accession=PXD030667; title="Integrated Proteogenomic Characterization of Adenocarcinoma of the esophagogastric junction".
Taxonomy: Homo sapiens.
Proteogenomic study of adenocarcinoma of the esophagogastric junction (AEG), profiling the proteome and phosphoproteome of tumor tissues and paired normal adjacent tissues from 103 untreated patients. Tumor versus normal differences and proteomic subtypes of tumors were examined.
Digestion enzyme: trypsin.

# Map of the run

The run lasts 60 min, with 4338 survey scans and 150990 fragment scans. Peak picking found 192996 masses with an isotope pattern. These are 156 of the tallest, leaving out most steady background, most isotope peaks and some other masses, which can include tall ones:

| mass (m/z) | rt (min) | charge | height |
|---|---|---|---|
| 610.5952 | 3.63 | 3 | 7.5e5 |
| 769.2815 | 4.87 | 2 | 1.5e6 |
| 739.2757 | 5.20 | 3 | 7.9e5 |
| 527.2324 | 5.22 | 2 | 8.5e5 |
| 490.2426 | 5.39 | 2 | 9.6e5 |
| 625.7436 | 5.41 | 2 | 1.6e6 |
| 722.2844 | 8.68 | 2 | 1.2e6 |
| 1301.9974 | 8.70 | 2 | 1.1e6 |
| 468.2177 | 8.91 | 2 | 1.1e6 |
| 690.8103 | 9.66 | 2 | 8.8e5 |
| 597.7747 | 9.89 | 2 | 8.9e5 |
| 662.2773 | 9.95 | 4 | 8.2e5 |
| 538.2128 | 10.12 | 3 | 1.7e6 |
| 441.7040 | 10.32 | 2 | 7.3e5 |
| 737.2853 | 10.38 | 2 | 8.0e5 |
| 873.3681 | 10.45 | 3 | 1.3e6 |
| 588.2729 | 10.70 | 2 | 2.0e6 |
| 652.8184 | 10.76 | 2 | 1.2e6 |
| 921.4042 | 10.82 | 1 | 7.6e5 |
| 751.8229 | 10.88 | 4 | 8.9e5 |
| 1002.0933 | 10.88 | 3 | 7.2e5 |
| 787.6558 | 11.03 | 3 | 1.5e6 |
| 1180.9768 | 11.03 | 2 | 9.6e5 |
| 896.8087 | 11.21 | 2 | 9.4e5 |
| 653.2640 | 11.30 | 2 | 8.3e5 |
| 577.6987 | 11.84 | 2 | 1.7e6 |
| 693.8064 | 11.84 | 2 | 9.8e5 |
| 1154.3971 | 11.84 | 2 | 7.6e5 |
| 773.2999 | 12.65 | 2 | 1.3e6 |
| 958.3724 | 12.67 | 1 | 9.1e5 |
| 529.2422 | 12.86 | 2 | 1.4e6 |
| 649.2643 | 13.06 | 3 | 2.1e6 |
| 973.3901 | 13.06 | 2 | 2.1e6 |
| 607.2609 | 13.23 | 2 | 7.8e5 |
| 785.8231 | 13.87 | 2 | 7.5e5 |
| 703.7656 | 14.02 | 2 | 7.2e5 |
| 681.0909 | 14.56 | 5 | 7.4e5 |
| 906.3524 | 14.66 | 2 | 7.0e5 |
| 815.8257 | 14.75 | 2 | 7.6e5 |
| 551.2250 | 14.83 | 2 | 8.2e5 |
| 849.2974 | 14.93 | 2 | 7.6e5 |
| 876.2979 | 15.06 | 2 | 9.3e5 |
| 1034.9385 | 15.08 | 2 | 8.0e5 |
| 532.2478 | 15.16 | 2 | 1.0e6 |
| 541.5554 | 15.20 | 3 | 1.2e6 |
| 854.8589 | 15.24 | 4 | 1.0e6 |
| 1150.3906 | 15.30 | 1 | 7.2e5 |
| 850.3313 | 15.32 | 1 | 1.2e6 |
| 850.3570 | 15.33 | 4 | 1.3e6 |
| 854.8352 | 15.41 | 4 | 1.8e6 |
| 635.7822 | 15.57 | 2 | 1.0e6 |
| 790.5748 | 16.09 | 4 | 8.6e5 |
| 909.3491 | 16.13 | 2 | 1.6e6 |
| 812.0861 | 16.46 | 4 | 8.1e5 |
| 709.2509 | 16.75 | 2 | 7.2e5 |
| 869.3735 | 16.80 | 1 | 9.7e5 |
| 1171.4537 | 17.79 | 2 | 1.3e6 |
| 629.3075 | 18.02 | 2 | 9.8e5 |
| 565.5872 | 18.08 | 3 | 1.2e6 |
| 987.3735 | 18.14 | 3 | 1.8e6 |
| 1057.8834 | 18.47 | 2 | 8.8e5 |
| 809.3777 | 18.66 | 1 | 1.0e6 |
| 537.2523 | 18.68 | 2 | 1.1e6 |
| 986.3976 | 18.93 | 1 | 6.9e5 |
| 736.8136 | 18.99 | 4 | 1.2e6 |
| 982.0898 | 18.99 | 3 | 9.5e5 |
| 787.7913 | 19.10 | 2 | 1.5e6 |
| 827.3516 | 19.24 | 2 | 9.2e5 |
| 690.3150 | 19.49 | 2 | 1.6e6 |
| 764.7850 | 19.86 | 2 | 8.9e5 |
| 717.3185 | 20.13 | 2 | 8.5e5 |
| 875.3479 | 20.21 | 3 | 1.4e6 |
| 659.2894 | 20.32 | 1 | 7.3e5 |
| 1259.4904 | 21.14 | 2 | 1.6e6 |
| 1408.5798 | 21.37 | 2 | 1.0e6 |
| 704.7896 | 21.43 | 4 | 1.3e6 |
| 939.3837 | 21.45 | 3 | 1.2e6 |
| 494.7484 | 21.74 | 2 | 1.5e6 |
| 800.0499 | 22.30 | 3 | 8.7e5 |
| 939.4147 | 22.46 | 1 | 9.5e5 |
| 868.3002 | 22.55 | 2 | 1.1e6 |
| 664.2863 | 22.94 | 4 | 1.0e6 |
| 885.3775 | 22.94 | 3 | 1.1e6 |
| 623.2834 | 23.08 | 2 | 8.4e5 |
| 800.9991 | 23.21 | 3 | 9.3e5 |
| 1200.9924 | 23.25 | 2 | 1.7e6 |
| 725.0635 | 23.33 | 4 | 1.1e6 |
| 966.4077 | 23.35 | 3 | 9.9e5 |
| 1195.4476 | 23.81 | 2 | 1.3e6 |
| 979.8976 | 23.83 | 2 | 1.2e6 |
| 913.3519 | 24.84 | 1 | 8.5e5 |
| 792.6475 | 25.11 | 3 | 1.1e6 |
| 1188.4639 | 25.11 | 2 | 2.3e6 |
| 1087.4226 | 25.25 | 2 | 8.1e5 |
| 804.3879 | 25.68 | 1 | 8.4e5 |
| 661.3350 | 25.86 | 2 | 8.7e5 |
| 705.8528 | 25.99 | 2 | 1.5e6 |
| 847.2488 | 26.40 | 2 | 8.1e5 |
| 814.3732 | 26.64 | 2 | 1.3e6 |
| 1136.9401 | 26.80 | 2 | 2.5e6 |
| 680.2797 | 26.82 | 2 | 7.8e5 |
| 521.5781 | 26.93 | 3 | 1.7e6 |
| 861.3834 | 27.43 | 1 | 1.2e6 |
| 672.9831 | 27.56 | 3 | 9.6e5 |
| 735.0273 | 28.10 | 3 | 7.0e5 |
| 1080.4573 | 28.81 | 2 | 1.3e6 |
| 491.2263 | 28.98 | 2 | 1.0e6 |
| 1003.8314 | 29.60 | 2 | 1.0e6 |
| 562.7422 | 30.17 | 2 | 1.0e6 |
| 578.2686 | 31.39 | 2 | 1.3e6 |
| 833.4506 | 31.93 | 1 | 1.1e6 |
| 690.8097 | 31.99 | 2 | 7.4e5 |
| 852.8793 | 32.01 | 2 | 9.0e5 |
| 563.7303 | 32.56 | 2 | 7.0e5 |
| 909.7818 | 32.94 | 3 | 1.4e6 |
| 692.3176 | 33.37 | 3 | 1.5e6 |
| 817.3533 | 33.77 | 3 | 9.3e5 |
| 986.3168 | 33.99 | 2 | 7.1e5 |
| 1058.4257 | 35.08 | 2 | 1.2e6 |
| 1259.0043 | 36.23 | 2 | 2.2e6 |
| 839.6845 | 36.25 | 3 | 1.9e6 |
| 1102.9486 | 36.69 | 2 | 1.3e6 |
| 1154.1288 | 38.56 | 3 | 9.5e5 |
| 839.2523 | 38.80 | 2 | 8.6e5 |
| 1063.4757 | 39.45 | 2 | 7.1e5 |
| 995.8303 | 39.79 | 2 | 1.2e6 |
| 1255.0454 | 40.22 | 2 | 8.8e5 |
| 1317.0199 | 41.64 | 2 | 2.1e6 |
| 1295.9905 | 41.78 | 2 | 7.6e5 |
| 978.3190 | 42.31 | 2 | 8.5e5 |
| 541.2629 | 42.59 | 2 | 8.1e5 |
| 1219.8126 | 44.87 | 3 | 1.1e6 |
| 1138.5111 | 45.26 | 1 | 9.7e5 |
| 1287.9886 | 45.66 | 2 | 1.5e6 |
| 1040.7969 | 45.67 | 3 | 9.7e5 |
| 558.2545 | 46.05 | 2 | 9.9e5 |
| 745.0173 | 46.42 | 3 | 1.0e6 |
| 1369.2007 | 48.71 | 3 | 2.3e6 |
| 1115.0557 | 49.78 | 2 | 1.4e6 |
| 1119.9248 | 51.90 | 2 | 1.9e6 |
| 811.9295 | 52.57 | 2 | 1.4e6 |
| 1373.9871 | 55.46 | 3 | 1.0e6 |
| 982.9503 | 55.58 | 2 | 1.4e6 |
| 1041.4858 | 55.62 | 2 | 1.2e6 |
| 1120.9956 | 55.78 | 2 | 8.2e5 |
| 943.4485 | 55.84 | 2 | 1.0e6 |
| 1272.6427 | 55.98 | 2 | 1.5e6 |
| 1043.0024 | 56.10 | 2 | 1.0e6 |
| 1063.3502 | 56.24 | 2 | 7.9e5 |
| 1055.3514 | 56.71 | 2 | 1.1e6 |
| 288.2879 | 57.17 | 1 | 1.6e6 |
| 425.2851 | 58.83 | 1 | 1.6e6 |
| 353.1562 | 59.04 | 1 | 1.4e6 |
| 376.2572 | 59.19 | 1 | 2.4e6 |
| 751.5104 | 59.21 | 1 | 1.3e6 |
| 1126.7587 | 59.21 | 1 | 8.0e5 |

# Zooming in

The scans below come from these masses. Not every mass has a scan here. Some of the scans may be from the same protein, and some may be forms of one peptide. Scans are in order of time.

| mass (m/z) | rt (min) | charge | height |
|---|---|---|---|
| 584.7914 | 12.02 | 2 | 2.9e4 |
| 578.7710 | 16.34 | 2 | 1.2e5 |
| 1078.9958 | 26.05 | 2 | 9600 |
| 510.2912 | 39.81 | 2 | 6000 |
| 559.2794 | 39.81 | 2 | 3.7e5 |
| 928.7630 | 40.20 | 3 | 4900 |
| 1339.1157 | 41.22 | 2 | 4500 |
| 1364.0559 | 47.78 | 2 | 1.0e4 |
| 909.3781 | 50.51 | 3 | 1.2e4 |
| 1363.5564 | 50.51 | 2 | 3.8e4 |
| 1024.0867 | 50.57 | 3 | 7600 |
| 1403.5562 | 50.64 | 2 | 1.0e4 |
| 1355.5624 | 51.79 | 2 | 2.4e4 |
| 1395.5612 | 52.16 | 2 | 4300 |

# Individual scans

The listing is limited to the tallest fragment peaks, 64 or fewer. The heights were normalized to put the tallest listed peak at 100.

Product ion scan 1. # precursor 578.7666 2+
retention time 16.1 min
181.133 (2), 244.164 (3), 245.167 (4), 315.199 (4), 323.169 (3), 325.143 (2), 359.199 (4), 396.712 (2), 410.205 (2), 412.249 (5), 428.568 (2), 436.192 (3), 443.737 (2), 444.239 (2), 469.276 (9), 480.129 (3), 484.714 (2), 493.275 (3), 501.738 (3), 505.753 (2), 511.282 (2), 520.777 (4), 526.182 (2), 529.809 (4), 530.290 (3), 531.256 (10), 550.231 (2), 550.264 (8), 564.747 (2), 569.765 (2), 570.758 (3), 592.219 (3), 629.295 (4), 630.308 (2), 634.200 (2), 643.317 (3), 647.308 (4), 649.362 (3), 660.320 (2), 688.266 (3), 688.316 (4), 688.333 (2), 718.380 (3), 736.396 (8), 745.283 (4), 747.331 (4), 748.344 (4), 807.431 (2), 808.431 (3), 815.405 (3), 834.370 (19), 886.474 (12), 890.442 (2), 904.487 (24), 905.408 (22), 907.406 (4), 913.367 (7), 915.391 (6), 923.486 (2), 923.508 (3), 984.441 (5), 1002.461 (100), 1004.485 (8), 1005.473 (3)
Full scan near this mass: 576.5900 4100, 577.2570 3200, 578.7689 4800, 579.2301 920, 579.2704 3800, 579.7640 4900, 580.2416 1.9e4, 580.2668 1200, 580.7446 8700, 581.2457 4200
Interpretation: GPPASS[Phospho]PAPAPK
Match confidence: near certain, 99%
Source protein: Zyxin (ZYX, Q15942)
Annotated peaks: 244.164 -> y2; 315.199 -> y3; 323.169 -> b4; 410.205 -> b5; 412.249 -> y4; 501.738 -> y10^2+; 550.264 -> y11^2+; 569.765 -> prec-H2O^2+; 647.308 -> b8-H3PO4; 649.362 -> y7-H3PO4; 736.396 -> y8-H3PO4; 745.283 -> b8; 747.331 -> y7; 807.431 -> y9-H3PO4; 815.405 -> b10-H3PO4; 834.370 -> y8; 904.487 -> y10-H3PO4; 905.408 -> y9; 913.367 -> b10; 984.441 -> y10-H2O; 1002.461 -> y10

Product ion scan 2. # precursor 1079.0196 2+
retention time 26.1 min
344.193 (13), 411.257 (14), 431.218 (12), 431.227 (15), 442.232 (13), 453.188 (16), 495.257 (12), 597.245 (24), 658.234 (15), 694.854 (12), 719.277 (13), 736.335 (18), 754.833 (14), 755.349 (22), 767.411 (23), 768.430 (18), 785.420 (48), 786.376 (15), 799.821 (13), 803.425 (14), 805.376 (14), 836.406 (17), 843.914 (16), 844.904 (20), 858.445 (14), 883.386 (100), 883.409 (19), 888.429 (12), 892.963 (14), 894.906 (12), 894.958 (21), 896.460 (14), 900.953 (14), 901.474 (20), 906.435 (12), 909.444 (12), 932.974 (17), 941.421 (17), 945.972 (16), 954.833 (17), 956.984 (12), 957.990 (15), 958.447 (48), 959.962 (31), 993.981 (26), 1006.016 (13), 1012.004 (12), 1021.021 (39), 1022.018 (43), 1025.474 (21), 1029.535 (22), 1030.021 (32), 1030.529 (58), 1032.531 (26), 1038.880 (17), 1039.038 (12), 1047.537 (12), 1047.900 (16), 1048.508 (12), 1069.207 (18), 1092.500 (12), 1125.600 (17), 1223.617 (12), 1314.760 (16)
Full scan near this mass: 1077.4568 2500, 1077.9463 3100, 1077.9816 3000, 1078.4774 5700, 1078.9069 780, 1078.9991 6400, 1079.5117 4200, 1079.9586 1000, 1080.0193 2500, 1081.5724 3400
Interpretation: GLAPNQESHLQVPEKSS[Phospho]QK
Match confidence: likely, 75%
Lower-ranked matches: GLAPNQESHLQVPEKS[Phospho]SQK [long shot, 20%]
Same sequence; the site is what is uncertain.
Source protein: Transforming acidic coiled-coil-containing protein 2 (TACC2, O95359)
Annotated peaks under the best match: 344.193 -> y3-H3PO4; 431.227 -> y4-H3PO4; 442.232 -> PEKS internal; 785.420 -> y7-H3PO4; 843.914 -> y14-H2O^2+; 858.445 -> b16^2+; 883.386 -> y7; 892.963 -> b17-H3PO4^2+; 909.444 -> y16-H3PO4^2+; 956.984 -> b18-H3PO4^2+; 958.447 -> y16^2+; 993.981 -> y17^2+; 1029.535 -> b10-H2O; 1030.021 -> prec-H3PO4^2+; 1030.529 -> prec-H3PO4^2+ iso1; 1047.537 -> b10; 1092.500 -> y9-H2O; 1223.617 -> y10

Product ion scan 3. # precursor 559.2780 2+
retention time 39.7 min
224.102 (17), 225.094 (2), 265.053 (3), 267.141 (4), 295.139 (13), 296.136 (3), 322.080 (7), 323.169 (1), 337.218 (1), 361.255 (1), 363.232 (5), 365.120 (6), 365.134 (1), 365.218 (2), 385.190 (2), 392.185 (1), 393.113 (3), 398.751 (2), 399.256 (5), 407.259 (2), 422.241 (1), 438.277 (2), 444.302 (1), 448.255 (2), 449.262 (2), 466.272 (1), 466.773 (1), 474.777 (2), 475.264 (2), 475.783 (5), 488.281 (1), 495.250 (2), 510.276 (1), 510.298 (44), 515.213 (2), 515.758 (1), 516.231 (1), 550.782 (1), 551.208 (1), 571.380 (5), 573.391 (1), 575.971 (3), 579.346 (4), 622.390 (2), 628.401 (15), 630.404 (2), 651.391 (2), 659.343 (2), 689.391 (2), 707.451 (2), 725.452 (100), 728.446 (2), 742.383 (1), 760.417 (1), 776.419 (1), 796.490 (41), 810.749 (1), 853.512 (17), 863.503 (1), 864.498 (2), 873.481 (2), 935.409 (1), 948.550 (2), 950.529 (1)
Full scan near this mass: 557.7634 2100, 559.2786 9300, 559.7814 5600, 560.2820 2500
Interpretation: S[Phospho]PGAPGPLTLK
Match confidence: near certain, 99%
Source protein: Zyxin (ZYX, Q15942)
Annotated peaks: 224.102 -> b3-H3PO4; 265.053 -> b2; 295.139 -> b4-H3PO4; 322.080 -> b3; 323.169 -> PGAP internal; 363.232 -> y7^2+; 365.120 -> a4; 365.218 -> PGPL internal; 393.113 -> b4; 398.751 -> y8^2+; 466.773 -> y10-H2O^2+; 475.783 -> y10^2+; 510.298 -> prec-H3PO4^2+; 550.782 -> prec-NH3^2+; 571.380 -> y5; 579.346 -> PGPLTL internal; 628.401 -> y6; 659.343 -> b8-H3PO4; 707.451 -> y7-H2O; 725.452 -> y7; 796.490 -> y8; 853.512 -> y9; 873.481 -> b10-H3PO4

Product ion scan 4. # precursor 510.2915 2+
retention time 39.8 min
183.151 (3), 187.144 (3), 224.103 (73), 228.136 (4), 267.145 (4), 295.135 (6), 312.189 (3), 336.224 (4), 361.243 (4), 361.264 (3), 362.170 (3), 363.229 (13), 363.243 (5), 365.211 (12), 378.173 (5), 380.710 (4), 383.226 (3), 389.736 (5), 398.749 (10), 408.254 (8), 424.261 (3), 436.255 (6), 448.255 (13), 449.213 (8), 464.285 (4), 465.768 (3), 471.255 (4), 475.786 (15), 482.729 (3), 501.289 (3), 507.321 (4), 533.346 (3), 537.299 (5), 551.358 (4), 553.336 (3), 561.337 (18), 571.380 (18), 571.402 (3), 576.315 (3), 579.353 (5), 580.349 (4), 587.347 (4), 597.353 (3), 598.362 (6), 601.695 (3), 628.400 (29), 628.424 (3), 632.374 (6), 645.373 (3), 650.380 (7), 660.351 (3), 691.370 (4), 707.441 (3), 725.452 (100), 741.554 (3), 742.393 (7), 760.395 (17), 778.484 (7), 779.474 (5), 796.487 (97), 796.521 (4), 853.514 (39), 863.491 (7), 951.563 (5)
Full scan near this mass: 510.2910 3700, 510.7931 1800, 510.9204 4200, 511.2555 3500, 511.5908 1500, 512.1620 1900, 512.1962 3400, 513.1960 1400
Relative to scan 3, this peptide measures about 97.97 Da lighter. The peaks in common include that scan's y5, y6, y7, y7^2+, y8, y8^2+, y9 and y10^2+. Moved by the same mass: scan 3's b3 to 224.103, b4 to 295.135.
Interpretation: S[Dehydrated]PGAPGPLTLK
Match confidence: very likely, 90%
Source protein: Zyxin (ZYX, Q15942)
Annotated peaks: 224.103 -> b3; 267.145 -> a4; 295.135 -> b4; 312.189 -> PLT internal; 361.243 -> y3; 363.229 -> y7^2+; 398.749 -> y8^2+; 449.213 -> b6; 475.786 -> y10^2+; 501.289 -> prec-H2O^2+; 571.380 -> y5; 628.400 -> y6; 707.441 -> y7-H2O; 725.452 -> y7; 742.393 -> b9-H2O; 760.395 -> b9; 778.484 -> y8-H2O; 796.487 -> y8; 853.514 -> y9

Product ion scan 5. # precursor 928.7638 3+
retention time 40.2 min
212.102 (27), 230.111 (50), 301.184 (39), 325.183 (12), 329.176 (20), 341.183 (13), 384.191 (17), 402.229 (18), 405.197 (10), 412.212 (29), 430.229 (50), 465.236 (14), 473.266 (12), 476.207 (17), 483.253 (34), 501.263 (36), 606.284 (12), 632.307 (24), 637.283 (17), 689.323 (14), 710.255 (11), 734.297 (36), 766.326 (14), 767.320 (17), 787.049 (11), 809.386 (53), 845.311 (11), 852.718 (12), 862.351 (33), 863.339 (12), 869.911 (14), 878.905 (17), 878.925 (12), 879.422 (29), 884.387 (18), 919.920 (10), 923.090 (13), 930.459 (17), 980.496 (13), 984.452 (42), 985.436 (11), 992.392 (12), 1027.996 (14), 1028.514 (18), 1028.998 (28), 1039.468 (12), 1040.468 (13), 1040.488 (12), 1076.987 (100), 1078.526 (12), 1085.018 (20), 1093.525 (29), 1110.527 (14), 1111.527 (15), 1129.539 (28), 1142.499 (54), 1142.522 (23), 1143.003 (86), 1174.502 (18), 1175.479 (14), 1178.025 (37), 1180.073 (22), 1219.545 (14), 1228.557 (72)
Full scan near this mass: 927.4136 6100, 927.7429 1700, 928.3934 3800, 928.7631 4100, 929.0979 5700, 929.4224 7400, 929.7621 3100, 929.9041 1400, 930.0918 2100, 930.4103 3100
Interpretation: ASAVTAMGQLSSQGLHAPTS[Phospho]PEHAEAR
Match confidence: likely, 80%
Lower-ranked matches: ASAVTAMGQLSSQGLHAPT[Phospho]SPEHAEAR [long shot, 5%]
Same sequence; the site is what is uncertain.
Source protein: Integrator complex assembly factor BRAT1 (BRAT1, Q6PJG6)
Annotated peaks under the best match: 212.102 -> b3-H2O; 230.111 -> b3; 301.184 -> a4; 329.176 -> b4; 405.197 -> y7^2+; 412.212 -> b5-H2O; 430.229 -> b5; 483.253 -> b6-H2O; 501.263 -> b6; 632.307 -> b7; 689.323 -> b8; 809.386 -> y7; 878.925 -> y17-H3PO4^2+; 884.387 -> y16^2+; 923.090 -> prec-NH3^3+; 930.459 -> b10; 984.452 -> y18^2+; 1027.996 -> y20-H3PO4^2+; 1039.468 -> y19-H2O^2+; 1076.987 -> y20^2+; 1093.525 -> y21-H3PO4^2+; 1142.522 -> y21^2+; 1174.502 -> y10; 1178.025 -> y22^2+; 1219.545 -> y23-H2O^2+; 1228.557 -> y23^2+

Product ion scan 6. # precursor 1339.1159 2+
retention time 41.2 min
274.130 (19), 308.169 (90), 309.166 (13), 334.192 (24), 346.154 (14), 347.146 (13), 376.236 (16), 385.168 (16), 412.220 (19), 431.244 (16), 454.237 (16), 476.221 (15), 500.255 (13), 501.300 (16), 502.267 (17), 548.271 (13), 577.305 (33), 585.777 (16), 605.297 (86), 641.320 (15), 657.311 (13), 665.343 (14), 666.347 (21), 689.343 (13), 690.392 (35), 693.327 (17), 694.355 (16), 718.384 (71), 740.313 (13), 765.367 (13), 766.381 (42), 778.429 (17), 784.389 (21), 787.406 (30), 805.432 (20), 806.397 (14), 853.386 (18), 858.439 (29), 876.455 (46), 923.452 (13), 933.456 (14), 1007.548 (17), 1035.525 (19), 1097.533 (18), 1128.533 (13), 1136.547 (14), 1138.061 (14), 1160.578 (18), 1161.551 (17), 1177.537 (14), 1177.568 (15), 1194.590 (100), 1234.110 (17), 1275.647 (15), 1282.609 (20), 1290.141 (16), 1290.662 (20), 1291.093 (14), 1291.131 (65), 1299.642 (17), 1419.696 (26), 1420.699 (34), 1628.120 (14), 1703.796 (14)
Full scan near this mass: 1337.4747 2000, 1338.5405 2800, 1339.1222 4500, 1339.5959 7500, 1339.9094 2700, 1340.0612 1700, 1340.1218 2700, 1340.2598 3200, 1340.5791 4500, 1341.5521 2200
Interpretation: LGHPEALSAGTGS[Phospho]PQPPSFTYAQQR
Match confidence: very likely, 90%
Lower-ranked matches: LGHPEALSAGT[Phospho]GSPQPPSFTYAQQR [long shot, 10%]
Same sequence; the site is what is uncertain.
Source protein: Zyxin (ZYX, Q15942)
Annotated peaks under the best match: 308.169 -> b3; 431.244 -> y3; 502.267 -> y4; 577.305 -> a6; 605.297 -> b6; 665.343 -> y5; 690.392 -> a7; 718.384 -> b7; 766.381 -> y6; 787.406 -> b8-H2O; 805.432 -> b8; 858.439 -> b9-H2O; 876.455 -> b9; 1097.533 -> y9; 1136.547 -> y22-H3PO4^2+; 1160.578 -> b13-H3PO4; 1177.568 -> y10-NH3; 1194.590 -> y10; 1290.141 -> prec-H3PO4^2+; 1419.696 -> y12; 1420.699 -> y12 iso1; 1703.796 -> y16-H3PO4

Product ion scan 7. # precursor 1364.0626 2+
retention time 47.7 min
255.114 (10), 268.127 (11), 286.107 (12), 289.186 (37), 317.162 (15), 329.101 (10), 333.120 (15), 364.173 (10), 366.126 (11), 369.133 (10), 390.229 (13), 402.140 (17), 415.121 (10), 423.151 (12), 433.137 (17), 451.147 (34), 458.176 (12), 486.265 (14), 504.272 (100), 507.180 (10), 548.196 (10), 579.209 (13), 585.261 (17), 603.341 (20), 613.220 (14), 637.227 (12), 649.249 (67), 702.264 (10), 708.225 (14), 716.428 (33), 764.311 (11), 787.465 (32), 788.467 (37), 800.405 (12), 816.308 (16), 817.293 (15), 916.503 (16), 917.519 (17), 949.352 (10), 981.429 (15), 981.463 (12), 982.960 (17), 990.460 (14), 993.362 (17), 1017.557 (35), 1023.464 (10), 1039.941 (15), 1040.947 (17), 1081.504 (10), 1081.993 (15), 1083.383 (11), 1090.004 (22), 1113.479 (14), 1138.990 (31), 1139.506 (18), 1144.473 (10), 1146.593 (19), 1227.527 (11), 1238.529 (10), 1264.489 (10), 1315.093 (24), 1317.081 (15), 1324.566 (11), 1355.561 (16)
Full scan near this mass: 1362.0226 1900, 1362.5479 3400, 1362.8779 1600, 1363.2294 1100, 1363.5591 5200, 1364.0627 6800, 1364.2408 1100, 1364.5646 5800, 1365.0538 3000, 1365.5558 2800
Interpretation: M[Oxidation]SESPTPC[Carbamidomethyl]SGSS[Phospho]FEETEALVNTAAK selected as M+1
Match confidence: toss-up, 50%
Lower-ranked matches: M[Oxidation]SESPTPC[Carbamidomethyl]SGS[Phospho]SFEETEALVNTAAK selected as M+1 [toss-up, 40%]; M[Oxidation]SESPTPC[Carbamidomethyl]S[Phospho]GSSFEETEALVNTAAK selected as M+1 [long shot, 10%]
Same sequence; the site is what is uncertain.
Source protein: Transforming acidic coiled-coil-containing protein 2 (TACC2, O95359)
Annotated peaks under the best match: 289.186 -> y3; 390.229 -> y4; 402.140 -> PC[Carbamidomethyl]SG internal; 423.151 -> a4; 433.137 -> b4-H2O; 451.147 -> b4; 486.265 -> y5-H2O; 504.272 -> y5; 548.196 -> b5; 603.341 -> y6; 649.249 -> b6; 716.428 -> y7; 787.465 -> y8; 788.467 -> y8 iso1; 916.503 -> y9; 990.460 -> y19-H3PO4^2+; 993.362 -> b9; 1017.557 -> y10; 1146.593 -> y11

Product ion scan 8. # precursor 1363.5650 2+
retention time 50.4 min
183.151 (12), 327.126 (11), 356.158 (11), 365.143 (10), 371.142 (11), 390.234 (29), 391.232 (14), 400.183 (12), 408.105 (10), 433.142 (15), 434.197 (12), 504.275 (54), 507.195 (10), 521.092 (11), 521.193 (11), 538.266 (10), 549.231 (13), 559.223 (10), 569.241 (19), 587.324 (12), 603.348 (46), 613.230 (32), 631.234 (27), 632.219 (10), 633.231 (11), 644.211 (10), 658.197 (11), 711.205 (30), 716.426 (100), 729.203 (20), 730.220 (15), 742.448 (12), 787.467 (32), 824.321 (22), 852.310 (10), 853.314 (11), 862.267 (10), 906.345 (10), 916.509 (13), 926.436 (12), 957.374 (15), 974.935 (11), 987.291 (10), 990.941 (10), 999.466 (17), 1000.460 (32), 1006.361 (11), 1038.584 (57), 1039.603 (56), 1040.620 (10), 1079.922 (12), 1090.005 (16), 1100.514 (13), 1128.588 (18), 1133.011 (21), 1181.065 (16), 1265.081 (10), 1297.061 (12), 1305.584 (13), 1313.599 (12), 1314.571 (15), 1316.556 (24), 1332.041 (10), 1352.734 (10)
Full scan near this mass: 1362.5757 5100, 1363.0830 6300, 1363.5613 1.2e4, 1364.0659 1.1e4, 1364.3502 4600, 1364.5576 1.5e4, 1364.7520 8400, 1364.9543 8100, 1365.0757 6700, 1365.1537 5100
Interpretation: M[Oxidation]SES[Phospho]PTPC[Carbamidomethyl]SGSSFEETEALVNTAAK
Match confidence: toss-up, 50%
Lower-ranked matches: M[Oxidation]SESPTPC[Carbamidomethyl]SGSSFEET[Phospho]EALVNTAAK [long shot, 20%]; M[Oxidation]S[Phospho]ESPTPC[Carbamidomethyl]SGSSFEETEALVNTAAK [long shot, 10%]
Same sequence; the site is what is uncertain.
Source protein: Transforming acidic coiled-coil-containing protein 2 (TACC2, O95359), if the peptide is right
Annotated peaks under the best match: 390.234 -> y4; 433.142 -> b4-H3PO4; 504.275 -> y5; 603.348 -> y6; 631.234 -> b6-H3PO4; 711.205 -> b6-H2O; 716.426 -> y7; 729.203 -> b6; 787.467 -> y8; 916.509 -> y9; 990.941 -> y19-NH3^2+; 999.466 -> y19^2+; 1090.005 -> y21-NH3^2+; 1128.588 -> y11-H2O; 1133.011 -> y22-H3PO4^2+; 1314.571 -> prec-H3PO4^2+

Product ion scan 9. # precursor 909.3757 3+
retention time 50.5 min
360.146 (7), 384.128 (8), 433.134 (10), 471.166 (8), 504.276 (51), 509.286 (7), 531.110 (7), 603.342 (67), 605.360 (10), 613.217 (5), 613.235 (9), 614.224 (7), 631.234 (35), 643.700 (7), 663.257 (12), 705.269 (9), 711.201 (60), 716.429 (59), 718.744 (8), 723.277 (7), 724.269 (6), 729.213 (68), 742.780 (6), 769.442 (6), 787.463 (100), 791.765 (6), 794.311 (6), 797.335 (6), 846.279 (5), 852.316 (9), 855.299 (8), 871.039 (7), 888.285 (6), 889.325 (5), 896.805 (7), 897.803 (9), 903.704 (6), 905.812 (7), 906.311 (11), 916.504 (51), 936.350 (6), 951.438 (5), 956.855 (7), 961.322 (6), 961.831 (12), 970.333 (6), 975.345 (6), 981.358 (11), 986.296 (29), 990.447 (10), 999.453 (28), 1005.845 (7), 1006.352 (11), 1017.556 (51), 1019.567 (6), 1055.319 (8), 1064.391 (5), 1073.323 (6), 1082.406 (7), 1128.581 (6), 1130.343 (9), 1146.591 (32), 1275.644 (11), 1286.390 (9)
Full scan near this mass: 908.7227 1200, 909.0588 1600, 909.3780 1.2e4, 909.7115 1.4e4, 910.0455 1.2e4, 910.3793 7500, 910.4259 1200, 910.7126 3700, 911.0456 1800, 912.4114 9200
Interpretation: M[Oxidation]SES[Phospho]PTPC[Carbamidomethyl]SGSSFEETEALVNTAAK
Match confidence: likely, 75%
Lower-ranked matches: M[Oxidation]S[Phospho]ESPTPC[Carbamidomethyl]SGSSFEETEALVNTAAK [long shot, 25%]
Same sequence; the site is what is uncertain.
Source protein: Transforming acidic coiled-coil-containing protein 2 (TACC2, O95359)
Annotated peaks under the best match: 433.134 -> b4-H3PO4; 504.276 -> y5; 509.286 -> y10^2+; 531.110 -> b4; 603.342 -> y6; 631.234 -> b6-H3PO4; 711.201 -> b6-H2O; 716.429 -> y7; 729.213 -> b6; 769.442 -> y8-H2O; 787.463 -> y8; 903.704 -> prec-NH3^3+; 916.504 -> y9; 975.345 -> b9-H3PO4; 986.296 -> b8; 990.447 -> y19-H2O^2+; 999.453 -> y19^2+; 1017.556 -> y10; 1055.319 -> b9-H2O; 1073.323 -> b9; 1128.581 -> y11-H2O; 1130.343 -> b10; 1146.591 -> y11; 1275.644 -> y12; 1286.390 -> b12-H2O

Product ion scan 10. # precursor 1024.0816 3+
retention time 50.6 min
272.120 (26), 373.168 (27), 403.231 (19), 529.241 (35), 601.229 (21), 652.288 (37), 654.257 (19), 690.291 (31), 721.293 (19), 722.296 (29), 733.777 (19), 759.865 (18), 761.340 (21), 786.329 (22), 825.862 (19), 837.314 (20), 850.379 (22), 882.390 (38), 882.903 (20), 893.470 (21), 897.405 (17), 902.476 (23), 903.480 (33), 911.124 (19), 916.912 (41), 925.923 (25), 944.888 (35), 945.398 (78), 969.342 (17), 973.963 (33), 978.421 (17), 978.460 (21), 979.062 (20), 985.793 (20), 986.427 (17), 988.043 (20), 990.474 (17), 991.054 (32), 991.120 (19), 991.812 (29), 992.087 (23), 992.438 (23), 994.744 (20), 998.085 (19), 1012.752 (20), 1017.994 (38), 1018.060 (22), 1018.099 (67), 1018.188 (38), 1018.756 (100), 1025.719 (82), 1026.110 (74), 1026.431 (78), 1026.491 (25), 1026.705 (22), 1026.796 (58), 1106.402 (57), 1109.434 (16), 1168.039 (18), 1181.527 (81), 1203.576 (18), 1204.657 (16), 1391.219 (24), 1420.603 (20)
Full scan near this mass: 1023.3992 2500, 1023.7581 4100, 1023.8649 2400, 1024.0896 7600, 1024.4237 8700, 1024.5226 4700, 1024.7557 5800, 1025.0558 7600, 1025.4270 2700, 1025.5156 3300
Interpretation: none found

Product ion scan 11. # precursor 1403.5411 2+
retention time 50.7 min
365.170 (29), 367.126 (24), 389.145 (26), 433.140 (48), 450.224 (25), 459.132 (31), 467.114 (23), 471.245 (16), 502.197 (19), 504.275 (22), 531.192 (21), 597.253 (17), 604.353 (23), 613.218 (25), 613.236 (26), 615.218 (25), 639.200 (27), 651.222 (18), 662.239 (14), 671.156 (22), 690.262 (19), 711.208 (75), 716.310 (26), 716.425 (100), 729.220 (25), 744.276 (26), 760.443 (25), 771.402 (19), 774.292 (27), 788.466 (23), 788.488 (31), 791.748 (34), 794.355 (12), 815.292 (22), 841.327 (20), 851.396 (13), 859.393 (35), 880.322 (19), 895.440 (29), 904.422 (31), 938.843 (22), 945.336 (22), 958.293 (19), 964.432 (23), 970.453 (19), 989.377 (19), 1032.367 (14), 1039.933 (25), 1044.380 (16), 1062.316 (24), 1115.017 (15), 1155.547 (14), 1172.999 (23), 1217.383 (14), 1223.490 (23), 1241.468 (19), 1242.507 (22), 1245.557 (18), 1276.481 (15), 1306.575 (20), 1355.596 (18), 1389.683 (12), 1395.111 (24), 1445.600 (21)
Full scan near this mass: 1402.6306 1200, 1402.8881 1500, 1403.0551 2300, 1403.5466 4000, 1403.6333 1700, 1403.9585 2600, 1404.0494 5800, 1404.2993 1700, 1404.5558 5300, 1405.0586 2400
Interpretation: M[Oxidation]SES[Phospho]PTPC[Carbamidomethyl]SGSSFEET[Phospho]EALVNTAAK
Match confidence: toss-up, 60%
Lower-ranked matches: M[Oxidation]S[Phospho]ESPTPC[Carbamidomethyl]SGSSFEET[Phospho]EALVNTAAK [long shot, 10%]
Same sequence; the site is what is uncertain.
Source protein: Transforming acidic coiled-coil-containing protein 2 (TACC2, O95359), if the peptide is right
Annotated peaks under the best match: 433.140 -> b4-H3PO4; 467.114 -> b4-CH4SO; 504.275 -> y5; 711.208 -> b6-H2O; 716.425 -> y7; 729.220 -> b6; 1032.367 -> b10-H3PO4; 1172.999 -> y22-H3PO4^2+; 1217.383 -> b11; 1355.596 -> y12

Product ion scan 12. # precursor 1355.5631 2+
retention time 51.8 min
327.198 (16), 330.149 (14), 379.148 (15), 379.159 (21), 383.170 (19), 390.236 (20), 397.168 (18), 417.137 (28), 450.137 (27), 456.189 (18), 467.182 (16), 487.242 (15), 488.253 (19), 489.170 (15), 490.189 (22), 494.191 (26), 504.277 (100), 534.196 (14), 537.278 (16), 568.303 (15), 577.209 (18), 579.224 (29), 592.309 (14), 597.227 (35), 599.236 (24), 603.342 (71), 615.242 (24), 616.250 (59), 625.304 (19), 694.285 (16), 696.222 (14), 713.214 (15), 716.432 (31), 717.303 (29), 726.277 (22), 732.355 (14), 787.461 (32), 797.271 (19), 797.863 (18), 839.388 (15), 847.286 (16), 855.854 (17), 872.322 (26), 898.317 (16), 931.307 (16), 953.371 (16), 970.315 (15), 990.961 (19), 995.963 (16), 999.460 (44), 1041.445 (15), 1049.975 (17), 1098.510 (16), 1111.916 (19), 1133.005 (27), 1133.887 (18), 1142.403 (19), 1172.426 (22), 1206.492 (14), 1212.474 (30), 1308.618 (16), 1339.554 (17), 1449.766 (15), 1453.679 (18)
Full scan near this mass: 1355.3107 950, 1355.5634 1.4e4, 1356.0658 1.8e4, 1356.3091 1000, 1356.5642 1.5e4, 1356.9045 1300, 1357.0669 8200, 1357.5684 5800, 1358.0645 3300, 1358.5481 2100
Interpretation: MSES[Phospho]PTPC[Carbamidomethyl]SGSSFEETEALVNTAAK
Match confidence: likely, 70%
Lower-ranked matches: MS[Phospho]ESPTPC[Carbamidomethyl]SGSSFEETEALVNTAAK [long shot, 15%]
Same sequence; the site is what is uncertain.
Source protein: Transforming acidic coiled-coil-containing protein 2 (TACC2, O95359)
Annotated peaks under the best match: 379.159 -> GSSF internal; 390.236 -> y4; 417.137 -> b4-H3PO4; 456.189 -> PTPC[Carbamidomethyl] internal; 487.242 -> y5-NH3; 504.277 -> y5; 603.342 -> y6; 615.242 -> b6-H3PO4; 713.214 -> b6; 716.432 -> y7; 787.461 -> y8; 872.322 -> b8-H3PO4; 970.315 -> b8; 990.961 -> y19-NH3^2+; 999.460 -> y19^2+; 1049.975 -> y20^2+; 1098.510 -> y21^2+; 1133.005 -> y22-H3PO4^2+

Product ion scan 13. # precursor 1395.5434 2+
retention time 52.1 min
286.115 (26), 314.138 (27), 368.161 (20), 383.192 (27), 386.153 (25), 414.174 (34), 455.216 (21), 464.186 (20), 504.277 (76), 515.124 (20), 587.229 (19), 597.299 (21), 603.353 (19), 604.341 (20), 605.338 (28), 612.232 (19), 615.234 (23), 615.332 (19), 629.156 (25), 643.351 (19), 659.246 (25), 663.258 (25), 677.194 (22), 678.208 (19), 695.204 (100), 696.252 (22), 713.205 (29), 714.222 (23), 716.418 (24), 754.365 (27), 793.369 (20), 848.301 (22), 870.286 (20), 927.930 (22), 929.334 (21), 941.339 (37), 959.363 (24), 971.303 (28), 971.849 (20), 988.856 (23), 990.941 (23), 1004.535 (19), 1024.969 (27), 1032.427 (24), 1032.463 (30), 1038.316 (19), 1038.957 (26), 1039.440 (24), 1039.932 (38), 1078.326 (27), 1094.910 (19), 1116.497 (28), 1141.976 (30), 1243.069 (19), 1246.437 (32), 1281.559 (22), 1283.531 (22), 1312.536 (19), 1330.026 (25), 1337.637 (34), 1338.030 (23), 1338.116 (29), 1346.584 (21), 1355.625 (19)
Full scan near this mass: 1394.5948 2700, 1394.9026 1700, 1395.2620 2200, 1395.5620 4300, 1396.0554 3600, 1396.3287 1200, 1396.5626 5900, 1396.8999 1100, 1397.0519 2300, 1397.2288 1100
Interpretation: MSES[Phospho]PTPC[Carbamidomethyl]SGSSFEET[Phospho]EALVNTAAK
Match confidence: toss-up, 55%
Lower-ranked matches: MS[Phospho]ESPTPC[Carbamidomethyl]SGSSFEET[Phospho]EALVNTAAK [long shot, 15%]
Same sequence; the site is what is uncertain.
Source protein: Transforming acidic coiled-coil-containing protein 2 (TACC2, O95359), if the peptide is right
Annotated peaks under the best match: 504.277 -> y5; 515.124 -> b4; 603.353 -> y6; 615.234 -> b6-H3PO4; 695.204 -> b6-H2O; 716.418 -> y7; 959.363 -> b9-H3PO4; 1039.440 -> y19^2+; 1330.026 -> y24^2+; 1346.584 -> prec-H3PO4^2+; 1355.625 -> y12

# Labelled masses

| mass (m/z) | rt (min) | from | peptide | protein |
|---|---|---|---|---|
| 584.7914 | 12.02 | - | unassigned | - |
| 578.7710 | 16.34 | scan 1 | GPPASS[Phospho]PAPAPK | ZYX |
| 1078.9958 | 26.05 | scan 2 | GLAPNQESHLQVPEKSS[Phospho]QK (site uncertain) | TACC2 |
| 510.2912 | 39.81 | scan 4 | S[Dehydrated]PGAPGPLTLK | ZYX |
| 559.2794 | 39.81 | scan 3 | S[Phospho]PGAPGPLTLK | ZYX |
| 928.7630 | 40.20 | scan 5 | ASAVTAMGQLSSQGLHAPTS[Phospho]PEHAEAR (site uncertain) | BRAT1 |
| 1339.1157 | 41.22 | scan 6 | LGHPEALSAGTGS[Phospho]PQPPSFTYAQQR (site uncertain) | ZYX |
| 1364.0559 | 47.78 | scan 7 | M[Oxidation]SESPTPC[Carbamidomethyl]SGSS[Phospho]FEETEALVNTAAK selected as M+1 (site uncertain) | TACC2 |
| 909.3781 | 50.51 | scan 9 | M[Oxidation]SES[Phospho]PTPC[Carbamidomethyl]SGSSFEETEALVNTAAK (site uncertain) | TACC2 |
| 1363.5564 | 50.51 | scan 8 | M[Oxidation]SES[Phospho]PTPC[Carbamidomethyl]SGSSFEETEALVNTAAK (uncertain) | TACC2, if the peptide is right |
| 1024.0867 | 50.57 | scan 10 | unassigned | - |
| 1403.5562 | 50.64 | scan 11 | M[Oxidation]SES[Phospho]PTPC[Carbamidomethyl]SGSSFEET[Phospho]EALVNTAAK (uncertain) | TACC2, if the peptide is right |
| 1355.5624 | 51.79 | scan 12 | MSES[Phospho]PTPC[Carbamidomethyl]SGSSFEETEALVNTAAK (site uncertain) | TACC2 |
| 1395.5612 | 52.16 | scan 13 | MSES[Phospho]PTPC[Carbamidomethyl]SGSSFEET[Phospho]EALVNTAAK (uncertain) | TACC2, if the peptide is right |

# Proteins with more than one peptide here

- Scans 1, 3, 4 and 6: 3 peptides of Zyxin (ZYX, Q15942). These scans cover residues 254-265, 296-320 and 344-354 of its 572 residues.
- Scans 2, 7, 9 and 12: 2 peptides of Transforming acidic coiled-coil-containing protein 2 (TACC2, O95359). These scans cover residues 2566-2590 and 2598-2616 of its 2948 residues. Scans 8, 11 and 13 may belong here too.